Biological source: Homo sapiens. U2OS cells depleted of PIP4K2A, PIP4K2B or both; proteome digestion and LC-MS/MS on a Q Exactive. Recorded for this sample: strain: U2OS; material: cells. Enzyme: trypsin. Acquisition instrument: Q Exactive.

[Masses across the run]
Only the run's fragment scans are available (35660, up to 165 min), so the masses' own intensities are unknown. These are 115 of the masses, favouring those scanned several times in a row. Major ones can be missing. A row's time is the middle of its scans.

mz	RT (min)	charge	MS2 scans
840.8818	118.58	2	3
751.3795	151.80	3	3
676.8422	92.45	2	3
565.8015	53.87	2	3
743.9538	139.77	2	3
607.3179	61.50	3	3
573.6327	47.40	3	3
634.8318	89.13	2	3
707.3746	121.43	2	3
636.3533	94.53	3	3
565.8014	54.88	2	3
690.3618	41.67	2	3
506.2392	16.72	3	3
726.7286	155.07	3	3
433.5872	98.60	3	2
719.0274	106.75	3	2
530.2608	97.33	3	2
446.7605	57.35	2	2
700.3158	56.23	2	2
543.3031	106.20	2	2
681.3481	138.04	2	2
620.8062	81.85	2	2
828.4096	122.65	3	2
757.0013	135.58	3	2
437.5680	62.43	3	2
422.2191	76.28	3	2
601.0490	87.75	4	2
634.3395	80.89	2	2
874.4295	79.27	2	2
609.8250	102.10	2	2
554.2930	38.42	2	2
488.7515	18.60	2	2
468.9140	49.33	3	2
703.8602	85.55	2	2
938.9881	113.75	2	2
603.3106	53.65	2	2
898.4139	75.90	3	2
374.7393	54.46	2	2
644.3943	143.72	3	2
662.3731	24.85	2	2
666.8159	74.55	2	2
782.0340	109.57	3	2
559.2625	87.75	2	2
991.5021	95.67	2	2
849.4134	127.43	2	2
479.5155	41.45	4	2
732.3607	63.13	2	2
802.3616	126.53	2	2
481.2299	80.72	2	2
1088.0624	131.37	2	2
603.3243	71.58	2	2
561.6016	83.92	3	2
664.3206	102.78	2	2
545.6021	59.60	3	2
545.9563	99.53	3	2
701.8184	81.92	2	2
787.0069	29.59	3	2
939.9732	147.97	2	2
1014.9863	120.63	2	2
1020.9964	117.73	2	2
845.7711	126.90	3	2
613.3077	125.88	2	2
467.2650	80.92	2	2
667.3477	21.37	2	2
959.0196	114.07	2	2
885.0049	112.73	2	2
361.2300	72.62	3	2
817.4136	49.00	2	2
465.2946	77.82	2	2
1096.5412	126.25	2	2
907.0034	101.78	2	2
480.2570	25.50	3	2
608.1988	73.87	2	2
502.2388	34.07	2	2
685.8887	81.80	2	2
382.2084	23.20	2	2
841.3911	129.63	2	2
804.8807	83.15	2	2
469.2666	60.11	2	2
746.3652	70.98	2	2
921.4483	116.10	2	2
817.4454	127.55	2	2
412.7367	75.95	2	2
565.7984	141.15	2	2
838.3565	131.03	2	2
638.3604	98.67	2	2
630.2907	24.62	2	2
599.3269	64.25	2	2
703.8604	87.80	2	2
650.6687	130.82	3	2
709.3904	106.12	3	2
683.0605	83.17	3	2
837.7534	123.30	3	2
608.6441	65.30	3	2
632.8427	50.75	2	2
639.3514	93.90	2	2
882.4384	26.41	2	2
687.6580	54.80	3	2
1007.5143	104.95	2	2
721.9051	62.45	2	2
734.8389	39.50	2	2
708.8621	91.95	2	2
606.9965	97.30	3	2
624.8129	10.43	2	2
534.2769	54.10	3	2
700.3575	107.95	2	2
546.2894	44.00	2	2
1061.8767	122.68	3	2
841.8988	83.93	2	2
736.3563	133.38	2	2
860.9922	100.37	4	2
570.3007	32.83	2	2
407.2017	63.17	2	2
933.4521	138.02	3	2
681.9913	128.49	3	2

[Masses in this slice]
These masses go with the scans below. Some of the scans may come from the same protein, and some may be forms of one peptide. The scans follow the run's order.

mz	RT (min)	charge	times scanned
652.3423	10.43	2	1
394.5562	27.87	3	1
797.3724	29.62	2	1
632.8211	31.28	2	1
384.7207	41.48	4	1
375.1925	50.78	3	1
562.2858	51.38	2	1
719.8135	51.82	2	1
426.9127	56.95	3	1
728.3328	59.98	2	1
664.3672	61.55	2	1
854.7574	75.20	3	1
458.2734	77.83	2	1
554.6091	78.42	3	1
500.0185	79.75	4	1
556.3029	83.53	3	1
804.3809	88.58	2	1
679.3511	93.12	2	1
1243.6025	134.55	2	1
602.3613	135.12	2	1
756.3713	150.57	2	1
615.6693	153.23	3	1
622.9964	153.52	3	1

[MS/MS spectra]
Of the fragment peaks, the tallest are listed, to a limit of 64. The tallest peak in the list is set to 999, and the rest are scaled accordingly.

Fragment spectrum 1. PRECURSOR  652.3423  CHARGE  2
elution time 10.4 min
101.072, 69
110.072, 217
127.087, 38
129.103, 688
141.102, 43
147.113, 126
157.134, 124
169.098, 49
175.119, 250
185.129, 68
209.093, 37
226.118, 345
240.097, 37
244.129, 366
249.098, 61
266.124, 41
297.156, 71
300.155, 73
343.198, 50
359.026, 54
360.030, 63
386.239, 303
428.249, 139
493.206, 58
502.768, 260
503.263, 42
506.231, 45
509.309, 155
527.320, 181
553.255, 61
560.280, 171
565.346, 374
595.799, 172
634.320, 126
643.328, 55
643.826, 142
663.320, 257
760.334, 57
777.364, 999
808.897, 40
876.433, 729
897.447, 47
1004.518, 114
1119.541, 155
Ranked matches:
- LADKVNSSWQR (0.99)
Assignments: {"y1 +R": 175.119, "y5": 663.320, "y6 +N": 777.364, "y7 +V": 876.433, "y8 +K": 1004.518, "y8^2+": 502.768, "y9 +D": 1119.541, "y9^2+": 560.280, "y10^2+ +A": 595.799, "b2 +LA": 185.129, "b3 +D": 300.155, "b4 +K": 428.249, "b5 +V": 527.320, "y6-NH3": 760.334, "b5-H2O": 509.309, "a2": 157.134, "precursor-H2O^2+": 643.328, "precursor-NH3^2+": 643.826, "internal-DK": 244.129, "internal-DKV": 343.198, "immonium Q": 101.072}

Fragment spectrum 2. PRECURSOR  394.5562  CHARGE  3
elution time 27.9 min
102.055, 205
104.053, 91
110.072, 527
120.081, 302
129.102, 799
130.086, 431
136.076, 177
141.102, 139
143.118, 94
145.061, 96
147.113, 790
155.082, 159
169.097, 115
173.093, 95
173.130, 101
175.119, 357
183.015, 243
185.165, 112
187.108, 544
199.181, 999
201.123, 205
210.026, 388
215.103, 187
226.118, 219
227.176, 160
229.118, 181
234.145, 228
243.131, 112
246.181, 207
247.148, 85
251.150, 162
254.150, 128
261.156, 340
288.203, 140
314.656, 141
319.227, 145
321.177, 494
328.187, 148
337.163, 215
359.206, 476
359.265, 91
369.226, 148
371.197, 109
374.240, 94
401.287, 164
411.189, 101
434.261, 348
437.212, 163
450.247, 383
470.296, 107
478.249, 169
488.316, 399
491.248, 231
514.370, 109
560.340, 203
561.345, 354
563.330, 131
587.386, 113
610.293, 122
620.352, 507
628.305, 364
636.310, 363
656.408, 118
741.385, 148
Ranked matches:
- LLDVIHTENK (0.99)
Assignments: {"y1 +K": 147.113, "y2 +N": 261.156, "y4 +TE": 491.248, "y5 +H": 628.305, "y5^2+": 314.656, "y6 +I": 741.385, "y6^2+": 371.197, "y8^2+ +DV": 478.249, "b2 +LL": 227.176, "y1-H2O": 129.102, "y1-NH3": 130.086, "y5-H2O": 610.293, "a2": 199.181, "internal-LDV": 328.187, "immonium E": 102.055, "immonium H": 110.072}
Probable second peptide in the scan: APGLGAFR (2+), giving b2 169.097, y1 175.119, b3 226.118, y4 450.247, y5 563.330, y6 620.352

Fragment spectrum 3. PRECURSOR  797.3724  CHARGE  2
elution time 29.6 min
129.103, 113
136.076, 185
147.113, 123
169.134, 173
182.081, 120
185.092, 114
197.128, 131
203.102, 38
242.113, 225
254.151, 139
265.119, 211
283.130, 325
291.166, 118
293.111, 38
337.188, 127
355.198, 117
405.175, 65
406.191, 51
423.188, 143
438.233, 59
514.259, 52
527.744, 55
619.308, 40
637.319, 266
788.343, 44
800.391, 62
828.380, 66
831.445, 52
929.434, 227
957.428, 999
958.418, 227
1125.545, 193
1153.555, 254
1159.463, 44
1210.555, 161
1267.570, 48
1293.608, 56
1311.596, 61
Ranked matches:
- LREDENAEPVGTTY (0.99)
Assignments: {"y1 +Y": 182.081, "y2 +T": 283.130, "y6": 637.319, "b4": 514.259, "b7 +ENA": 828.380, "b8 +E": 957.428, "b9^2+ +P": 527.744, "b10 +V": 1153.555, "b11 +G": 1210.555, "b12 +T": 1311.596, "y2-H2O": 265.119, "y4-H2O": 423.188, "y6-H2O": 619.308, "b12-H2O": 1293.608, "a7": 800.391, "a8": 929.434, "internal-PV-CO": 169.134, "internal-TT-H2O": 185.092, "internal-PV": 197.128, "internal-TT": 203.102, "internal-PVG": 254.151, "internal-PVGT": 355.198, "immonium Y": 136.076}

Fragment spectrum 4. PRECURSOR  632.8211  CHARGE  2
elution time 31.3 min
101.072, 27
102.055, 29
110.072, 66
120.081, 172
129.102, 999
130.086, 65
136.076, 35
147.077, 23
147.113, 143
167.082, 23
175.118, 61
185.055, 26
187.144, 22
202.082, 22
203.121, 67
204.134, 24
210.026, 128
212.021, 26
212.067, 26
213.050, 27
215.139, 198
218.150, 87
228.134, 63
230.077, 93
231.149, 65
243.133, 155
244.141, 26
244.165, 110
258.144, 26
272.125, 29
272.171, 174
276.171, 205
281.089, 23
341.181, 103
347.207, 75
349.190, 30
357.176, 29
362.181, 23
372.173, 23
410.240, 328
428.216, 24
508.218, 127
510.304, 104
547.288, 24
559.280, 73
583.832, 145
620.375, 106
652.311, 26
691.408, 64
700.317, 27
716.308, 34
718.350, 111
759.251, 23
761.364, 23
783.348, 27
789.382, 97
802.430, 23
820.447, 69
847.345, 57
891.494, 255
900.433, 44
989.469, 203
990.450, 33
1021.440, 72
Ranked matches:
- TLVKDMWDTR (0.85)
Assignments: {"y1 +R": 175.118, "y2 +T": 276.171, "b2 +TL": 215.139, "b8": 989.469, "a2": 187.144}

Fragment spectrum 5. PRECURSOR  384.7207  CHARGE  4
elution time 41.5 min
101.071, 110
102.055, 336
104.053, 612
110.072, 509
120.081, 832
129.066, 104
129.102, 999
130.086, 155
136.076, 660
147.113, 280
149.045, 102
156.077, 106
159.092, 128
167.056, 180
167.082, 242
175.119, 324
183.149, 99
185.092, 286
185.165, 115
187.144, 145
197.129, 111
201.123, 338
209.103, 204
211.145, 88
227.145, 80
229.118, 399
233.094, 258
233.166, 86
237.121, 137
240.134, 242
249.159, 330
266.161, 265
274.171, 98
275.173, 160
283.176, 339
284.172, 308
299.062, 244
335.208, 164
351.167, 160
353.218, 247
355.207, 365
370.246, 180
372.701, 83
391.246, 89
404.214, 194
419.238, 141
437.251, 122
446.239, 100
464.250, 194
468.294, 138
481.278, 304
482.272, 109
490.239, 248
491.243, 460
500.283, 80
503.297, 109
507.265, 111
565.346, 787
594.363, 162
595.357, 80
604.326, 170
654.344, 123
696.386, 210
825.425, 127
Ranked matches:
- EKLQIVEMPLAHK (0.99)
Assignments: {"y1 +K": 147.113, "y2 +H": 284.172, "y3 +A": 355.207, "y4 +L": 468.294, "y5 +P": 565.346, "y5^2+": 283.176, "y6 +M": 696.386, "y7 +E": 825.425, "y1-H2O": 129.102, "y1-NH3": 130.086, "y2-H2O": 266.161, "y7-H2O^2+": 404.214, "b2-H2O": 240.134, "b3-H2O": 353.218, "b4-H2O": 481.278, "b5-H2O": 594.363, "a1": 102.055, "internal-KLQ": 370.246, "internal-PLAH": 419.238, "immonium Q": 101.071, "immonium M": 104.053, "immonium H": 110.072}

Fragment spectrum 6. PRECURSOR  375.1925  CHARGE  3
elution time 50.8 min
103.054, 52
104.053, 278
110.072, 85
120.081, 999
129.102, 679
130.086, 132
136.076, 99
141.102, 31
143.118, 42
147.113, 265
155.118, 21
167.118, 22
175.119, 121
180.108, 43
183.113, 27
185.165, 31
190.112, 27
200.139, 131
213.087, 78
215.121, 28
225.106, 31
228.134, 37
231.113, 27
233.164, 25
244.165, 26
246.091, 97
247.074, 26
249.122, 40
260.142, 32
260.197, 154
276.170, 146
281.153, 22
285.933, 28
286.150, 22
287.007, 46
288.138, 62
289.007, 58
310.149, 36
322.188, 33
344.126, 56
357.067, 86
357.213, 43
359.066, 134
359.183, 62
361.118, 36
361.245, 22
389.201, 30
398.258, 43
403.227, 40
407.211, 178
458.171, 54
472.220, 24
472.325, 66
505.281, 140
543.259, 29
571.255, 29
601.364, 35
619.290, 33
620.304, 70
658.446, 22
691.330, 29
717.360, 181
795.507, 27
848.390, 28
Ranked matches:
- FKMPDMNIK (0.99)
Assignments: {"y1 +K": 147.113, "y2 +I": 260.197, "y4 +MN": 505.281, "y5 +D": 620.304, "y6 +P": 717.360, "y6^2+": 359.183, "b2 +FK": 276.170, "b3 +M": 407.211, "b5 +PD": 619.290, "b5^2+": 310.149, "y1-H2O": 129.102, "y1-NH3": 130.086, "y3-NH3": 357.213, "b3-H2O": 389.201, "internal-NI-CO": 200.139, "internal-PD": 213.087, "internal-NI": 228.134, "internal-MN": 246.091, "internal-DM": 247.074, "internal-KM": 260.142, "internal-MPD": 344.126, "internal-DMN": 361.118, "internal-PDMN": 458.171, "internal-KMPD": 472.220, "internal-PDMNI": 571.255, "immonium M": 104.053, "immonium F": 120.081}

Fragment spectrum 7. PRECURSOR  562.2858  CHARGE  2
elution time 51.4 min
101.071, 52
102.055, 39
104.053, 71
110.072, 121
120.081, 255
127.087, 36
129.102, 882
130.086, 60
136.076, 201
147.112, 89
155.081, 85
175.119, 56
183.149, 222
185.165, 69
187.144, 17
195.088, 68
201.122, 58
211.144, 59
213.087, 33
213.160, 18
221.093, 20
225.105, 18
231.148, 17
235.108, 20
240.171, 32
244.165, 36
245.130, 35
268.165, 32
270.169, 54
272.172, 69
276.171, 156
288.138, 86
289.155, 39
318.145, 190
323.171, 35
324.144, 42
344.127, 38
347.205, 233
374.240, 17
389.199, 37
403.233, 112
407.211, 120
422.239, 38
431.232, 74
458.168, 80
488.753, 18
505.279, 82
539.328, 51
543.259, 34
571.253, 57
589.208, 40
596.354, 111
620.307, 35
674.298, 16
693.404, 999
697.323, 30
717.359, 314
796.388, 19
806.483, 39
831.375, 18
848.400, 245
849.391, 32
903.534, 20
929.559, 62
The same neutral mass as scan 6, in a different charge state. Recurring here: that scan's b2, b3, y1, y4, y5 and y6.
Ranked matches:
- FKMPDMNIK (0.99)
Assignments: {"y1 +K": 147.112, "y3 +NI": 374.240, "y4 +M": 505.279, "y5 +D": 620.307, "y6 +P": 717.359, "y7 +M": 848.400, "y8^2+ +K": 488.753, "b2 +FK": 276.171, "b3 +M": 407.211, "y1-H2O": 129.102, "y1-NH3": 130.086, "y7-NH3": 831.375, "b3-H2O": 389.199, "internal-MPD": 344.127, "internal-PDMN": 458.168, "internal-PDMNI": 571.253, "immonium M": 104.053, "immonium F": 120.081}
Probable second peptide in the scan: YGPLPGPAVPR (2+), giving y1 175.119, b2 221.093, y2 272.172, b3 318.145, b4 431.232, y5 539.328, y6 596.354, y7 693.404, y8 806.483

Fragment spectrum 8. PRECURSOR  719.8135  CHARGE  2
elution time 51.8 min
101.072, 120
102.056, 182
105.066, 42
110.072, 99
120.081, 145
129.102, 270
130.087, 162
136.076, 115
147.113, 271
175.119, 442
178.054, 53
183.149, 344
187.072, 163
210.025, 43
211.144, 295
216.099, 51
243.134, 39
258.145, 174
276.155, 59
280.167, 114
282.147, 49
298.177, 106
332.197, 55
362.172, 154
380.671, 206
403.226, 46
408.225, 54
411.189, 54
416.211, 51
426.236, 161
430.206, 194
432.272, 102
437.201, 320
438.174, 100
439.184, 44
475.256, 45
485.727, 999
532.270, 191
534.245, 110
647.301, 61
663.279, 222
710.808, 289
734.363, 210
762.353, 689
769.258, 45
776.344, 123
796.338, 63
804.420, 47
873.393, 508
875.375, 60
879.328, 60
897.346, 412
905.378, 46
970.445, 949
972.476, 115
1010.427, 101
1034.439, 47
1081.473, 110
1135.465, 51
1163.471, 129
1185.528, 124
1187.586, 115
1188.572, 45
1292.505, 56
Ranked matches:
- EM[+15.9949]KEELEEEEK (0.98)
Assignments: {"y1 +K": 147.113, "y2 +E": 276.155, "y4 +EE": 534.245, "y5 +E": 663.279, "b6": 776.344, "b7 +E": 905.378, "b8 +E": 1034.439, "b9 +E": 1163.471, "b10 +E": 1292.505, "y1-H2O": 129.102, "y1-NH3": 130.087, "y2-H2O": 258.145, "a1": 102.056, "precursor-H2O^2+": 710.808}
Probable second peptide in the scan: GGEHGPQVPLSQPPEDELDR (3+), giving y1 175.119, y3 403.226, b5 438.174, y4 532.270, y5 647.301, b8 762.353, y7 873.393, y8 970.445, y10 1185.528

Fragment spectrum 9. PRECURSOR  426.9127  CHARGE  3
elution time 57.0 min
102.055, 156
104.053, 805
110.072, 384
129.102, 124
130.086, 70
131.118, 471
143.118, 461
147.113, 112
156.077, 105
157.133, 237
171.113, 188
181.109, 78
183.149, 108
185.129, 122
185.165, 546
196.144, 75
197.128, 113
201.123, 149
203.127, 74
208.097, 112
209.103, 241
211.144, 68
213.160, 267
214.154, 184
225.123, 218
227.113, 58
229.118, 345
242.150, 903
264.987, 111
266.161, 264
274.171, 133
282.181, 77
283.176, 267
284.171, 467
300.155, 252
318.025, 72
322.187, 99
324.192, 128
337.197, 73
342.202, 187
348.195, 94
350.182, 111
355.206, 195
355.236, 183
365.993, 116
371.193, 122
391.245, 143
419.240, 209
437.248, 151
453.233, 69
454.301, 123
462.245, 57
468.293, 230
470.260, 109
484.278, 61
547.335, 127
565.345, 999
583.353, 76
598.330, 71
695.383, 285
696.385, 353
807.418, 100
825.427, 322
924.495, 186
Compared with scan 5, this peptide measures about 257.14 Da lighter. Recurring here: scan 5's y1, y2, y3, y4, y5, y5^2+, y6 and y7.
Ranked matches:
- LQIVEMPLAHK (0.99)
Assignments: {"y1 +K": 147.113, "y2 +H": 284.171, "y3 +A": 355.206, "y4 +L": 468.293, "y5 +P": 565.345, "y5^2+": 283.176, "y6 +M": 696.385, "y7 +E": 825.427, "y8 +V": 924.495, "b2 +LQ": 242.150, "b3 +I": 355.236, "b4 +V": 454.301, "y1-H2O": 129.102, "y1-NH3": 130.086, "y2-H2O": 266.161, "y3-H2O": 337.197, "y7-H2O": 807.418, "b2-NH3": 225.123, "a2": 214.154, "internal-LA-CO": 157.133, "internal-AH-CO": 181.109, "internal-PL-CO": 183.149, "internal-LA": 185.129, "internal-IV-CO": 185.165, "internal-VE-CO": 201.123, "internal-AH": 209.103, "internal-PL": 211.144, "internal-IV": 213.160, "internal-VE": 229.118, "internal-PLA": 282.181, "internal-LAH": 322.187, "internal-IVE-H2O": 324.192, "internal-IVE": 342.202, "internal-PLAH": 419.240, "internal-QIVE": 470.260, "immonium E": 102.055, "immonium M": 104.053, "immonium H": 110.072}

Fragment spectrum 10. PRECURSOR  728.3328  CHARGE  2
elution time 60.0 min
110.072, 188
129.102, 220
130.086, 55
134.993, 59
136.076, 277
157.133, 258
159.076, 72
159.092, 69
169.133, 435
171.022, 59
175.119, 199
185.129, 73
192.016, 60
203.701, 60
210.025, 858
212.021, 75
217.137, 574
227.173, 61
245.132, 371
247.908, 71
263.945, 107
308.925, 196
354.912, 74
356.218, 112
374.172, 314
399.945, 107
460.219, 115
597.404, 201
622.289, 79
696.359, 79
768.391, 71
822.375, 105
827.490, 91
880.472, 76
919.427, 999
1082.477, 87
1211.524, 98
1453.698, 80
Ranked matches:
- LMEYPAEENGFR (0.99)
Assignments: {"y1 +R": 175.119, "y5": 622.289, "y7 +AE": 822.375, "y8 +P": 919.427, "y8^2+": 460.219, "y9 +Y": 1082.477, "y10 +E": 1211.524, "b2 +LM": 245.132, "b3 +E": 374.172, "a2": 217.137, "immonium Y": 136.076}

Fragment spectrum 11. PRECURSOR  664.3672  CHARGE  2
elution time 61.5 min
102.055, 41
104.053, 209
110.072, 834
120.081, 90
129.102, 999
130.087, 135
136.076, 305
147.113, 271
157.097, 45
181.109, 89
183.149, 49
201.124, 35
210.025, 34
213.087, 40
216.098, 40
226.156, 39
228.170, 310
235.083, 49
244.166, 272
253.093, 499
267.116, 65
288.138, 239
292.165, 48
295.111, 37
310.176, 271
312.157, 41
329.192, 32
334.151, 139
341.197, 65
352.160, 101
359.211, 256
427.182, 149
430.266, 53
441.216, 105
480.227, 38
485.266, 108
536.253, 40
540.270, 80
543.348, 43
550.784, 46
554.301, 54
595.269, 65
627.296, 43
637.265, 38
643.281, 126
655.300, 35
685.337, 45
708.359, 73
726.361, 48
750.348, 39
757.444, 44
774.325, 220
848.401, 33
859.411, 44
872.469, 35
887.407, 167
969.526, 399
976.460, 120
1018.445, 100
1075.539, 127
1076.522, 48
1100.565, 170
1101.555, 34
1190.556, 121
Ranked matches:
- VKMPDVDISVPK (0.99)
Assignments: {"y1 +K": 147.113, "y2 +P": 244.166, "y4 +SV": 430.266, "y5 +I": 543.348, "y7 +VD": 757.444, "y8 +D": 872.469, "y9 +P": 969.526, "y9^2+": 485.266, "y10 +M": 1100.565, "y10^2+": 550.784, "b2 +VK": 228.170, "b3 +M": 359.211, "y1-H2O": 129.102, "y1-NH3": 130.087, "y2-H2O": 226.156, "b3-H2O": 341.197, "internal-PDV": 312.157, "internal-PDVD": 427.182, "internal-PDVDIS": 627.296, "immonium M": 104.053}
Probable second peptide in the scan: HDVGAYMLMYK (2+), giving b2 253.093, y2 310.176, b3 352.160, y3 441.216, y4 554.301, b6 643.281, y5 685.337, b7 774.325, y6 848.401, b8 887.407, y8 976.460, b9 1018.445, y10 1190.556

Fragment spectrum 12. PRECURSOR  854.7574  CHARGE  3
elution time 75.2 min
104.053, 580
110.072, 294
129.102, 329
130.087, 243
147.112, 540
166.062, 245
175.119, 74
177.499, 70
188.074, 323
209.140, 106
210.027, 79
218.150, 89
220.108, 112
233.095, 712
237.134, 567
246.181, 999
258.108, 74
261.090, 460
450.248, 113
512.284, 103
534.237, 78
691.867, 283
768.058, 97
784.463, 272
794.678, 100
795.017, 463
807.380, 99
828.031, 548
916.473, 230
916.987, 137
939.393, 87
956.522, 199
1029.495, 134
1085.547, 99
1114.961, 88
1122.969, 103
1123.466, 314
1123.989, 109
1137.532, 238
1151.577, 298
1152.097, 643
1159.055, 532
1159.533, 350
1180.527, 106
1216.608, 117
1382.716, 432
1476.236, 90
Ranked matches:
- MEGGGAEVHAQLPSLEGDLRGPDVK (0.90)
Assignments: {"y1 +K": 147.112, "y2 +V": 246.181, "y7": 784.463, "y8^2+ +D": 450.248, "y9 +G": 956.522, "y10 +E": 1085.547, "y13 +PSL": 1382.716, "y13^2+": 691.867, "y17^2+": 916.473, "y23^2+": 1151.577, "y23^3+": 768.058, "b2 +ME": 261.090, "b10": 939.393, "b11^2+ +Q": 534.237, "b12 +L": 1180.527, "b23^2+": 1159.055, "y1-H2O": 129.102, "y1-NH3": 130.087, "a2": 233.095, "internal-VH-CO": 209.140, "internal-VH": 237.134, "internal-GAE": 258.108, "immonium M": 104.053, "immonium H": 110.072}

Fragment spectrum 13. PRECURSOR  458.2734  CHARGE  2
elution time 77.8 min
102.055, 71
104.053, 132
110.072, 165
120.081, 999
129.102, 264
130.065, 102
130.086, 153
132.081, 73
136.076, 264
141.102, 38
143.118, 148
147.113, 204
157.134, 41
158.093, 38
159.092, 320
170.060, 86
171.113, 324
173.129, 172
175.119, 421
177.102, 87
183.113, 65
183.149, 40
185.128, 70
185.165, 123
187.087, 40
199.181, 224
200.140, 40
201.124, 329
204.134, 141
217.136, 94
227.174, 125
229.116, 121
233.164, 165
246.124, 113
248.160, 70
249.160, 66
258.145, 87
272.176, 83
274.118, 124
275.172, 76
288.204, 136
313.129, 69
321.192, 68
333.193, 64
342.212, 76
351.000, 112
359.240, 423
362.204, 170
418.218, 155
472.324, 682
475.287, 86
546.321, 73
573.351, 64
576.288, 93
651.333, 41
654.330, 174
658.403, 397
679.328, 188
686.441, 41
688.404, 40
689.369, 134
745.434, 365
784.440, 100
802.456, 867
Ranked matches:
- LGSWLAIR (0.99)
Assignments: {"y1 +R": 175.119, "y2 +I": 288.204, "y3 +A": 359.240, "y4 +L": 472.324, "y5 +W": 658.403, "y6 +S": 745.434, "y7 +G": 802.456, "b2 +LG": 171.113, "b3 +S": 258.145, "y1-NH3": 158.093, "y3-NH3": 342.212, "y5-NH3^2+": 321.192, "y7-H2O": 784.440, "a2": 143.118, "internal-LA-CO": 157.134, "internal-LA": 185.128, "internal-SW-CO": 246.124, "internal-SW": 274.118, "immonium W": 159.092}

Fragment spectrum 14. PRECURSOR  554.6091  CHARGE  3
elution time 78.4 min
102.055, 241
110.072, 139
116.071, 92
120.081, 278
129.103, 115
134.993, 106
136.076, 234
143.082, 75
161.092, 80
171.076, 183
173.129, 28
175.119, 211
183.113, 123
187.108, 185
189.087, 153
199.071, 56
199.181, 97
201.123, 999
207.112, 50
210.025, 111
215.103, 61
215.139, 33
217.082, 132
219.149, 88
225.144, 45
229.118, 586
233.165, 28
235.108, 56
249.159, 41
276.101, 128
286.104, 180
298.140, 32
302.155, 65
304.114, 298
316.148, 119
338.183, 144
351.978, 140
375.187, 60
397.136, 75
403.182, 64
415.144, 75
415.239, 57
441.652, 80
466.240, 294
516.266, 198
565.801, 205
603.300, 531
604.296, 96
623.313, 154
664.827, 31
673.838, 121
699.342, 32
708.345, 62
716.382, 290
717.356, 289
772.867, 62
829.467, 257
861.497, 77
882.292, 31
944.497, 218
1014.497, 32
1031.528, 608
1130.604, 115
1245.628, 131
Ranked matches:
- VESTDVSDLLHQYR (0.99)
Assignments: {"y1 +R": 175.119, "y2 +Y": 338.183, "y3 +Q": 466.240, "y4 +H": 603.300, "y4^2+": 302.155, "y5 +L": 716.382, "y6 +L": 829.467, "y6^2+": 415.239, "y7 +D": 944.497, "y8 +S": 1031.528, "y8^2+": 516.266, "y9 +V": 1130.604, "y9^2+": 565.801, "y10 +D": 1245.628, "y10^2+": 623.313, "y11^2+ +T": 673.838, "y12^2+ +S": 717.356, "b2 +VE": 229.118, "b3 +S": 316.148, "y8-NH3": 1014.497, "y11-H2O^2+": 664.827, "y12-H2O^2+": 708.345, "y13-H2O^2+": 772.867, "b3-H2O": 298.140, "a2": 201.123, "internal-ST-CO": 161.092, "internal-ST-H2O": 171.076, "internal-VS": 187.108, "internal-ST": 189.087, "internal-ES-H2O": 199.071, "internal-DV": 215.103, "internal-ES": 217.082, "internal-STD-H2O": 286.104, "internal-STD": 304.114, "internal-STDV": 403.182, "immonium E": 102.055, "immonium H": 110.072, "immonium Y": 136.076}

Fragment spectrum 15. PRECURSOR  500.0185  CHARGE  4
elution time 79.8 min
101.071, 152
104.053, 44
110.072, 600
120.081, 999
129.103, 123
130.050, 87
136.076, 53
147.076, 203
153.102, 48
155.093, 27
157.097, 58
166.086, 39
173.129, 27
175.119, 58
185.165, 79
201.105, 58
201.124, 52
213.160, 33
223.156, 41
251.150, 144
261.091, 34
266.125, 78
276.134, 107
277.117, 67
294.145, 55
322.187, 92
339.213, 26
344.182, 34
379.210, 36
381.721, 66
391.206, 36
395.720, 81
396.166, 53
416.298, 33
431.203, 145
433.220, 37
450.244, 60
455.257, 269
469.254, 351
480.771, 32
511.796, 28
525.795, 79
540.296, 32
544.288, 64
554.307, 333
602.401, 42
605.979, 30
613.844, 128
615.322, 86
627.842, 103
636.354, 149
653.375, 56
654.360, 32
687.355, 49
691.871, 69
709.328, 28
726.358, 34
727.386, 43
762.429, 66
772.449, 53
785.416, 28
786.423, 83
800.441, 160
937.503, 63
Ranked matches:
- FSRPAQLHIGFQALHQF (0.99)
Assignments: {"y1 +F": 166.086, "y2 +Q": 294.145, "y3 +H": 431.203, "y4 +L": 544.288, "y5 +A": 615.322, "b3 +FSR": 391.206, "b6 +PAQ": 687.355, "b6^2+": 344.182, "b7 +L": 800.441, "b8 +H": 937.503, "b8^2+": 469.254, "b9^2+ +I": 525.795, "b10^2+ +G": 554.307, "b11^2+ +F": 627.842, "b12^2+ +Q": 691.871, "b13^2+ +A": 727.386, "y2-H2O": 276.134, "y2-NH3": 277.117, "y6-NH3": 726.358, "a7": 772.449, "internal-LH-CO": 223.156, "internal-LH": 251.150, "internal-HQ": 266.125, "internal-ALH": 322.187, "internal-QLH": 379.210, "internal-AQLH": 450.244, "immonium Q": 101.071, "immonium H": 110.072, "immonium F": 120.081}

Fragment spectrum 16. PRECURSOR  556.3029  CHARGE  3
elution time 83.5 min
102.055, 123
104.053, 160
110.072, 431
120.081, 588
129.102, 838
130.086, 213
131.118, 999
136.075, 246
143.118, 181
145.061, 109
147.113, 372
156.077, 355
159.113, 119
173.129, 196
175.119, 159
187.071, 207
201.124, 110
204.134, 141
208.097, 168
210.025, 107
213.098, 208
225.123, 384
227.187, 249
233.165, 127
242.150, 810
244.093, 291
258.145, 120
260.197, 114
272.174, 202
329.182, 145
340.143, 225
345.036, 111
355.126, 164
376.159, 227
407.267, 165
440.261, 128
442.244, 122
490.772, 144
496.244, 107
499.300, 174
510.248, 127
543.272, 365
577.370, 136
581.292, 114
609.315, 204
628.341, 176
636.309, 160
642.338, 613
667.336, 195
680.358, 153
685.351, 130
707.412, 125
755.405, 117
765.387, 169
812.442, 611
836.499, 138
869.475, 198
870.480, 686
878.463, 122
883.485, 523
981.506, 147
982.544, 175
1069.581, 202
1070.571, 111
Ranked matches:
- LQGEGLSVAGIVCHVGK (0.99)
Assignments: {"y1 +K": 147.113, "y2 +G": 204.134, "y4 +HV": 440.261, "y5 +C": 543.272, "y6 +V": 642.338, "y8 +GI": 812.442, "y9 +A": 883.485, "y9^2+": 442.244, "y10 +V": 982.544, "y11 +S": 1069.581, "b2 +LQ": 242.150, "b7": 685.351, "y1-H2O": 129.102, "y1-NH3": 130.086, "b2-NH3": 225.123, "b6-NH3": 581.292, "b7-H2O": 667.336, "internal-GEG": 244.093, "internal-GLS": 258.145, "internal-VCH": 340.143, "immonium E": 102.055, "immonium H": 110.072}

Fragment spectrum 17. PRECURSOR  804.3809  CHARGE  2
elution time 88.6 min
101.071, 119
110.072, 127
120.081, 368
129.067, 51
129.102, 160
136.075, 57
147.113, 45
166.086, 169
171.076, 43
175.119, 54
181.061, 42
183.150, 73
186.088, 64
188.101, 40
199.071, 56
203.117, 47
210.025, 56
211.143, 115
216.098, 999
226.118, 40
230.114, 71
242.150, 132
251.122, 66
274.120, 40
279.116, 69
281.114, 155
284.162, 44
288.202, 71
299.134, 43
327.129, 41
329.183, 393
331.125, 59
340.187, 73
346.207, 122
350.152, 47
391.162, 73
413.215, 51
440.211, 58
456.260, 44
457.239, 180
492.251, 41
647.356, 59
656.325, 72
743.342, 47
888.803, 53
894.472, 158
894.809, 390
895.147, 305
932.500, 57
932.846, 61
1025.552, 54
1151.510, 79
Ranked matches:
- TNLQPLESTQSQDF (0.90)
Assignments: {"y1 +F": 166.086, "y2 +D": 281.114, "b2 +TN": 216.098, "b3 +L": 329.183, "b4 +Q": 457.239, "y3-H2O": 391.162, "b2-NH3": 199.071, "b4-NH3": 440.211, "a2": 188.101, "internal-PL-CO": 183.150, "internal-PL": 211.143, "internal-QP": 226.118, "internal-TQ": 230.114, "internal-LQ": 242.150, "internal-SQD": 331.125, "internal-PLE": 340.187, "internal-PLESTQ": 656.325, "immonium Q": 101.071, "immonium F": 120.081}

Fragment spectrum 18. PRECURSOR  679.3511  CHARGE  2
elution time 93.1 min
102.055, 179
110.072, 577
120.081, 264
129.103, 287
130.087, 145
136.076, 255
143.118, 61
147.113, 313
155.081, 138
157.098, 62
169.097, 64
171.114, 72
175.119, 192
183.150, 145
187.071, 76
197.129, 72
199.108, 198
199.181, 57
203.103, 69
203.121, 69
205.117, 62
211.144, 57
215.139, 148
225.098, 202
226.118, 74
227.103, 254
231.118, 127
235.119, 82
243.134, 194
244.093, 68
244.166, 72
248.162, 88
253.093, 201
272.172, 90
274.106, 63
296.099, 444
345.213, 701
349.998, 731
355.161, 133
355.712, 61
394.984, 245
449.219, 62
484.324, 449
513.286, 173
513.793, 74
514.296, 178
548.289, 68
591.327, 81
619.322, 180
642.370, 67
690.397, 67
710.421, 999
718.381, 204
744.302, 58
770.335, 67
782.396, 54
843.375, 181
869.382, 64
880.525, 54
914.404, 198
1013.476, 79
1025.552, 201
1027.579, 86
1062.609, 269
Ranked matches: unidentified

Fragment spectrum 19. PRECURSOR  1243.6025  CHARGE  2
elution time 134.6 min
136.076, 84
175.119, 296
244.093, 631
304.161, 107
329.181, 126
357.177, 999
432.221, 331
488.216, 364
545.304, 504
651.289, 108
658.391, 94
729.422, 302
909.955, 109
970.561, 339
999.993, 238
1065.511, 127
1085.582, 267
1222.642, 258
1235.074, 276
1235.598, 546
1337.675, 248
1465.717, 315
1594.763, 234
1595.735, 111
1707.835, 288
Ranked matches:
- NELMYQLEQDHDLQAILQER (0.99)
Assignments: {"y1 +R": 175.119, "y2 +E": 304.161, "y3 +Q": 432.221, "y4 +L": 545.304, "y5 +I": 658.391, "y6 +A": 729.422, "y8 +LQ": 970.561, "y9 +D": 1085.582, "y10 +H": 1222.642, "y11 +D": 1337.675, "y12 +Q": 1465.717, "y13 +E": 1594.763, "y14 +L": 1707.835, "y16^2+ +YQ": 999.993, "y17^2+ +M": 1065.511, "b2 +NE": 244.093, "b3 +L": 357.177, "b4 +M": 488.216, "b5 +Y": 651.289, "y15-NH3^2+": 909.955, "a3": 329.181, "precursor-NH3^2+": 1235.074, "immonium Y": 136.076}

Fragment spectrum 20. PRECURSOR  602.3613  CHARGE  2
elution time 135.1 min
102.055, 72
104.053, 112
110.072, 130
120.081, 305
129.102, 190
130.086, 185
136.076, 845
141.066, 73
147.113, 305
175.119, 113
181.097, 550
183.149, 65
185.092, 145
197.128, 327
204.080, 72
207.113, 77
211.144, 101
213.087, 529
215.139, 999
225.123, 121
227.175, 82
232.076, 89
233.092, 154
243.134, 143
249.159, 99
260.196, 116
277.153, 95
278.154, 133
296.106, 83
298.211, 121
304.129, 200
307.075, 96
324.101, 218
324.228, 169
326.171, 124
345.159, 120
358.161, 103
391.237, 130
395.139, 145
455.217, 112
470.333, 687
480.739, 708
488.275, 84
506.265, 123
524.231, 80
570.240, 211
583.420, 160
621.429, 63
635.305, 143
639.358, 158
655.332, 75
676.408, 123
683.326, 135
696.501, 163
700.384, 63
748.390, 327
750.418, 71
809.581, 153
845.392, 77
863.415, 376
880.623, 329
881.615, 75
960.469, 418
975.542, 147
Ranked matches:
- YC[+57.0215]ALLLPLLK (0.99)
Assignments: {"y1 +K": 147.113, "y2 +L": 260.196, "y4 +PL": 470.333, "y5 +L": 583.420, "y6 +L": 696.501, "y7 +L": 809.581, "y8 +A": 880.623, "b2 +YC[+57.0215]": 324.101, "b3 +A": 395.139, "y1-H2O": 129.102, "y1-NH3": 130.086, "a2": 296.106, "internal-ALL": 298.211, "internal-LLP": 324.228, "internal-C[+57.0215]AL": 345.159, "immonium Y": 136.076}
Probable second peptide in the scan: ELPDLEDLMK (2+), giving b2 243.134, y2 278.154, y3 391.237, y4 506.265, y5 635.305, y6 748.390, y7 863.415, y8 960.469

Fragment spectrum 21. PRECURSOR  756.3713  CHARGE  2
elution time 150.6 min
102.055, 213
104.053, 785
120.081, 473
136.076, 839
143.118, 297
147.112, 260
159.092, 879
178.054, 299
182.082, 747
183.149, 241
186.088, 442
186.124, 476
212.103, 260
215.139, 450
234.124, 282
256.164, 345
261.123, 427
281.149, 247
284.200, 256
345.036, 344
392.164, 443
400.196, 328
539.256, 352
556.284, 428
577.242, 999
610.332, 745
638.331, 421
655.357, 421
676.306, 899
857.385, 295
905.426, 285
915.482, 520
Ranked matches:
- VGVWNVPYMANVY (0.99)
Assignments: {"y1 +Y": 182.082, "y2 +V": 281.149, "y7": 857.385, "b3 +VGV": 256.164, "b5 +WN": 556.284, "b6 +V": 655.357, "b8 +PY": 915.482, "b5-NH3": 539.256, "b6-NH3": 638.331, "internal-AN": 186.088, "internal-PY": 261.123, "internal-PYM": 392.164, "internal-VWN": 400.196, "internal-PYMAN": 577.242, "immonium M": 104.053, "immonium Y": 136.076, "immonium W": 159.092}

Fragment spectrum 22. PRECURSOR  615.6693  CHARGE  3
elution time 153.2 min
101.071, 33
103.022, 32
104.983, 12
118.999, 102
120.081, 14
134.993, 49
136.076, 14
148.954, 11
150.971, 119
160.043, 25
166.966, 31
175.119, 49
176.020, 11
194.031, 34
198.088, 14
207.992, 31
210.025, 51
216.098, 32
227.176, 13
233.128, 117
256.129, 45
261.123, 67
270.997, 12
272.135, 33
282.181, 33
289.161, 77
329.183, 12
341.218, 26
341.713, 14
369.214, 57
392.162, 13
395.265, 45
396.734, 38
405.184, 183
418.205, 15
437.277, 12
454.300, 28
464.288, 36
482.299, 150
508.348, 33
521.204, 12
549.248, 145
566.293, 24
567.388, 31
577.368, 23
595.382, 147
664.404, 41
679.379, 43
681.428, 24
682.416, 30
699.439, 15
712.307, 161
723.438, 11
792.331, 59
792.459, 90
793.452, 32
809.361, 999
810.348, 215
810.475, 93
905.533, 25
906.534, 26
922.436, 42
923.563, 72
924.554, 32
Ranked matches:
- SPALLLSQLLPYMENR (0.99)
Assignments: {"y1 +R": 175.119, "y2 +N": 289.161, "y3 +E": 418.205, "y4 +M": 549.248, "y5 +Y": 712.307, "y6 +P": 809.361, "y6^2+": 405.184, "y7 +L": 922.436, "b3 +SPA": 256.129, "b4 +L": 369.214, "b5 +L": 482.299, "b6 +L": 595.382, "b7 +S": 682.416, "b8 +Q": 810.475, "b9 +L": 923.563, "y2-NH3": 272.135, "y6-NH3": 792.331, "b5-H2O": 464.288, "b6-H2O": 577.368, "b7-H2O": 664.404, "b8-H2O": 792.459, "b8-NH3": 793.452, "b9-NH3": 906.534, "a4": 341.218, "a5": 454.300, "a6": 567.388, "internal-SQ-H2O": 198.088, "internal-SQ": 216.098, "internal-LL": 227.176, "internal-PY-CO": 233.128, "internal-PY": 261.123, "internal-PAL": 282.181, "internal-LSQ": 329.183, "internal-PYM": 392.162, "internal-PALL": 395.265, "internal-PALLL": 508.348, "internal-PYME": 521.204, "immonium Q": 101.071, "immonium Y": 136.076}

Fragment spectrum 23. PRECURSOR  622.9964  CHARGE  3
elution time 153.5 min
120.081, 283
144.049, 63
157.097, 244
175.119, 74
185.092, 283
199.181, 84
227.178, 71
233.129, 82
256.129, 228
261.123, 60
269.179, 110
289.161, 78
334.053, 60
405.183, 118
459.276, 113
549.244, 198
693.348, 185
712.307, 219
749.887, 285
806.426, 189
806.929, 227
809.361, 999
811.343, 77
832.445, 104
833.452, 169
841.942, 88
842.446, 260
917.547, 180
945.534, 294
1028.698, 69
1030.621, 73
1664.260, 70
Ranked matches: no reliable match

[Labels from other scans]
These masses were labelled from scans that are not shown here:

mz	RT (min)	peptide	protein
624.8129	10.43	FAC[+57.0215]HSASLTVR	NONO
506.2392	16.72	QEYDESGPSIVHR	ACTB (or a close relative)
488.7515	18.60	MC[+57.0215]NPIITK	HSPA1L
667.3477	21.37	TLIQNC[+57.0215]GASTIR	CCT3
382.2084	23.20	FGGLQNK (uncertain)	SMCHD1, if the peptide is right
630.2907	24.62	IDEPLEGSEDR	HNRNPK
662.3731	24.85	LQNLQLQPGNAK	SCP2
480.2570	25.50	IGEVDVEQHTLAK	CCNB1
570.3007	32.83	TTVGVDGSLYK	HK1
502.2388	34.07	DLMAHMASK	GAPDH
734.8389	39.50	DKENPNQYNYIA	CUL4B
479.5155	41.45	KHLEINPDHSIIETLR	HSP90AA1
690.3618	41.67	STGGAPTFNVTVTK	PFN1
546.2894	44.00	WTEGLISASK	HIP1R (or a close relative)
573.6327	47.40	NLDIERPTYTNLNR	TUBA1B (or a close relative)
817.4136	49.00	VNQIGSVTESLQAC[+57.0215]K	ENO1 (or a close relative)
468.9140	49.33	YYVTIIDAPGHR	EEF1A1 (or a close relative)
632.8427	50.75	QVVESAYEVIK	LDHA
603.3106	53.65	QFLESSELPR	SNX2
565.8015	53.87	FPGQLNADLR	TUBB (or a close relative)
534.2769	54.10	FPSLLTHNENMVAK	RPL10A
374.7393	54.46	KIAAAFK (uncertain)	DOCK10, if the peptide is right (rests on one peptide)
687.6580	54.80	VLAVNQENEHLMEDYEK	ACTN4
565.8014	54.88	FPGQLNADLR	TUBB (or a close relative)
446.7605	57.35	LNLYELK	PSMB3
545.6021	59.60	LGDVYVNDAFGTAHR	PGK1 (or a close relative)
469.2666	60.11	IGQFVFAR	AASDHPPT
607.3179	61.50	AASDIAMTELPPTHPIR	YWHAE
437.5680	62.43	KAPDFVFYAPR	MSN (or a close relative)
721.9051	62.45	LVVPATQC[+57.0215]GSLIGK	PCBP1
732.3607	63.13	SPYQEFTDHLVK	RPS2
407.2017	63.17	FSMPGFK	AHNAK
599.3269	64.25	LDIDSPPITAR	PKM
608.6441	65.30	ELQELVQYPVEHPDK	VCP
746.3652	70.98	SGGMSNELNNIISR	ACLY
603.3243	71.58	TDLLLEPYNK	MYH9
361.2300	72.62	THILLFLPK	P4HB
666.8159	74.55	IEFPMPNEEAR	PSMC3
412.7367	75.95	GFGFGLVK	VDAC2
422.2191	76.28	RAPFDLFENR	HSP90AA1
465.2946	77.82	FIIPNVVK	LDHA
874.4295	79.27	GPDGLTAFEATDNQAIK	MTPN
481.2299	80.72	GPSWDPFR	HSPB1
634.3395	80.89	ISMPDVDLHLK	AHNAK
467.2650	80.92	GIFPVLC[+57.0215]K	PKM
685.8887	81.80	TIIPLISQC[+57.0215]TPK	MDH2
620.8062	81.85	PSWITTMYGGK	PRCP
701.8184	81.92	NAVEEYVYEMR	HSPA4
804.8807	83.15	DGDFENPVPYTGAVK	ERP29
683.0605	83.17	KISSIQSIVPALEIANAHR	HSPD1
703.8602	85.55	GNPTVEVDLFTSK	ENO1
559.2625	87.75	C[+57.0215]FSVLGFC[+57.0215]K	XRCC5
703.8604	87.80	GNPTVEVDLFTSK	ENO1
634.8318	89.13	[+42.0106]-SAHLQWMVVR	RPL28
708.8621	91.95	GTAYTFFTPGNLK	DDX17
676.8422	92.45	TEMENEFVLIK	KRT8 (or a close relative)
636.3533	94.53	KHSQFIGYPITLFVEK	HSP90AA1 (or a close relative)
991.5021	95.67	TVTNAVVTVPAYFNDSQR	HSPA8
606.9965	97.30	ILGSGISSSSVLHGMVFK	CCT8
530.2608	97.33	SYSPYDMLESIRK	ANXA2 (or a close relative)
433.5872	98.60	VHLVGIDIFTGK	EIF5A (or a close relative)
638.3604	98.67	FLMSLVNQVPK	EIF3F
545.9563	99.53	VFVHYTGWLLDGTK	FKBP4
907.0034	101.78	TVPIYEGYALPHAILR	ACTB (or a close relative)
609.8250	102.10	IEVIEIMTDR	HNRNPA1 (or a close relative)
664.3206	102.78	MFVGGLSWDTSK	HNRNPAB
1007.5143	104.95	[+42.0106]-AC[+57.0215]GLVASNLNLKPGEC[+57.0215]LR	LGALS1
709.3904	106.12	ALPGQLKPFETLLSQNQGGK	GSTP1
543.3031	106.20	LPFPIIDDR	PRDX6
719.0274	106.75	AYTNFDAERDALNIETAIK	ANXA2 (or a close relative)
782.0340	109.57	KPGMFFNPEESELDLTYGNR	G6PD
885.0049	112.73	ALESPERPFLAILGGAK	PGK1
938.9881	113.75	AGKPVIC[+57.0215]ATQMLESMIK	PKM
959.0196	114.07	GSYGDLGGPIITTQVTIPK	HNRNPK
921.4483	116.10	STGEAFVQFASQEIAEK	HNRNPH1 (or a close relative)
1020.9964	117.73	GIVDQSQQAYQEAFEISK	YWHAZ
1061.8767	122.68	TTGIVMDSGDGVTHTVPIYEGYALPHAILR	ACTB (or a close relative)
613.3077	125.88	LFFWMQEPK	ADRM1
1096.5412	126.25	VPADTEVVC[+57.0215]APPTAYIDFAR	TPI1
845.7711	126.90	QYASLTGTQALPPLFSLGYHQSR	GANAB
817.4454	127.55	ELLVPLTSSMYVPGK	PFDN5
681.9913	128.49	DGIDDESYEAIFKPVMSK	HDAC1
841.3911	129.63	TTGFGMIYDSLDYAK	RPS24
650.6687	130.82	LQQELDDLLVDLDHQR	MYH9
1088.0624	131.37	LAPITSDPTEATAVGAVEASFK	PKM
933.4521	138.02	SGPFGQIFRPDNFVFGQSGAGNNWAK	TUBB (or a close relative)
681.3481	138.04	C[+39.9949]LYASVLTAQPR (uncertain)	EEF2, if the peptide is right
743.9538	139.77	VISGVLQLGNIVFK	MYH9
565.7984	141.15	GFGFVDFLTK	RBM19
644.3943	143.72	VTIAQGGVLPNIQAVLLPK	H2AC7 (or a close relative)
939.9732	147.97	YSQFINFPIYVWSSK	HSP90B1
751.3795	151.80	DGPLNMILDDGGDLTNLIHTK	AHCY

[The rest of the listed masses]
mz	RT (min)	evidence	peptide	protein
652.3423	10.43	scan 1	LADKVNSSWQR	PLPBP
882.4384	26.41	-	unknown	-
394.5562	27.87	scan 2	LLDVIHTENK	CDK2
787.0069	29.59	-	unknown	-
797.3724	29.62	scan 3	LREDENAEPVGTTY	DBN1
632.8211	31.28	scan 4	TLVKDMWDTR	GINS2
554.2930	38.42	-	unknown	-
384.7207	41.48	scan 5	EKLQIVEMPLAHK	SERPINH1
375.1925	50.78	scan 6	FKMPDMNIK	AHNAK
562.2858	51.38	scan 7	FKMPDMNIK	AHNAK
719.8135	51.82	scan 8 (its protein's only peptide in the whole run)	EM[+15.9949]KEELEEEEK	RHBDL2 (rests on one peptide)
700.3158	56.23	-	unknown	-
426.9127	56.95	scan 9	LQIVEMPLAHK	SERPINH1
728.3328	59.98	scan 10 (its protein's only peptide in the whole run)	LMEYPAEENGFR	ATG5 (rests on one peptide)
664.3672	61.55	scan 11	VKMPDVDISVPK	AHNAK
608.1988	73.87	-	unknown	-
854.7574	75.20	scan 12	MEGGGAEVHAQLPSLEGDLRGPDVK	AHNAK
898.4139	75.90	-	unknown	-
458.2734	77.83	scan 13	LGSWLAIR	TJP1
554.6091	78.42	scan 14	VESTDVSDLLHQYR	PSMB8
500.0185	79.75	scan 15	FSRPAQLHIGFQALHQF	UBA1
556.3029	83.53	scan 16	LQGEGLSVAGIVCHVGK	DHRS2
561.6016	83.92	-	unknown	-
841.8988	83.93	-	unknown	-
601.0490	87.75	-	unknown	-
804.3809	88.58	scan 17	TNLQPLESTQSQDF	GINS2
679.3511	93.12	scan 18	unknown	-
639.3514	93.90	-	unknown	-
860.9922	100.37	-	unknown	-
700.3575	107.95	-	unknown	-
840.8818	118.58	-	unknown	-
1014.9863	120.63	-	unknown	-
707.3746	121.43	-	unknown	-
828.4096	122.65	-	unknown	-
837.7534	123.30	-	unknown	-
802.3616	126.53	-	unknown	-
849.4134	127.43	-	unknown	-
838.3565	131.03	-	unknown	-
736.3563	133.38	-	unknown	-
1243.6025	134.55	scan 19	NELMYQLEQDHDLQAILQER	DHX9
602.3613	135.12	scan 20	YC[+57.0215]ALLLPLLK	EIF2B5
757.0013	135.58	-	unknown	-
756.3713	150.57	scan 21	VGVWNVPYMANVY	PLOD2
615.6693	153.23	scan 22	SPALLLSQLLPYMENR	DHRS2
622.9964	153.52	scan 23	unknown	-
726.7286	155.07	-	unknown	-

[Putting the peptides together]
- Scans 4 and 17: 2 peptides of DNA replication complex GINS protein PSF2 (GINS2, Q9Y248). These scans cover residues 115-124 and 172-185 of its 185 residues.
- Scans 5 and 9: 2 peptides of Serpin H1 (SERPINH1, P50454). These scans cover residues 251-263 of its 418 residues.
- Scans 6, 7, 11 and 12: 3 peptides of Neuroblast differentiation-associated protein AHNAK (AHNAK, Q09666). These scans cover residues 3531-3539, 5143-5154 and 5248-5272 of its 5890 residues.
- Scans 16 and 22: 2 peptides of Dehydrogenase/reductase SDR family member 2, mitochondrial (DHRS2, Q13268). These scans cover residues 80-96 and 148-163 of its 280 residues.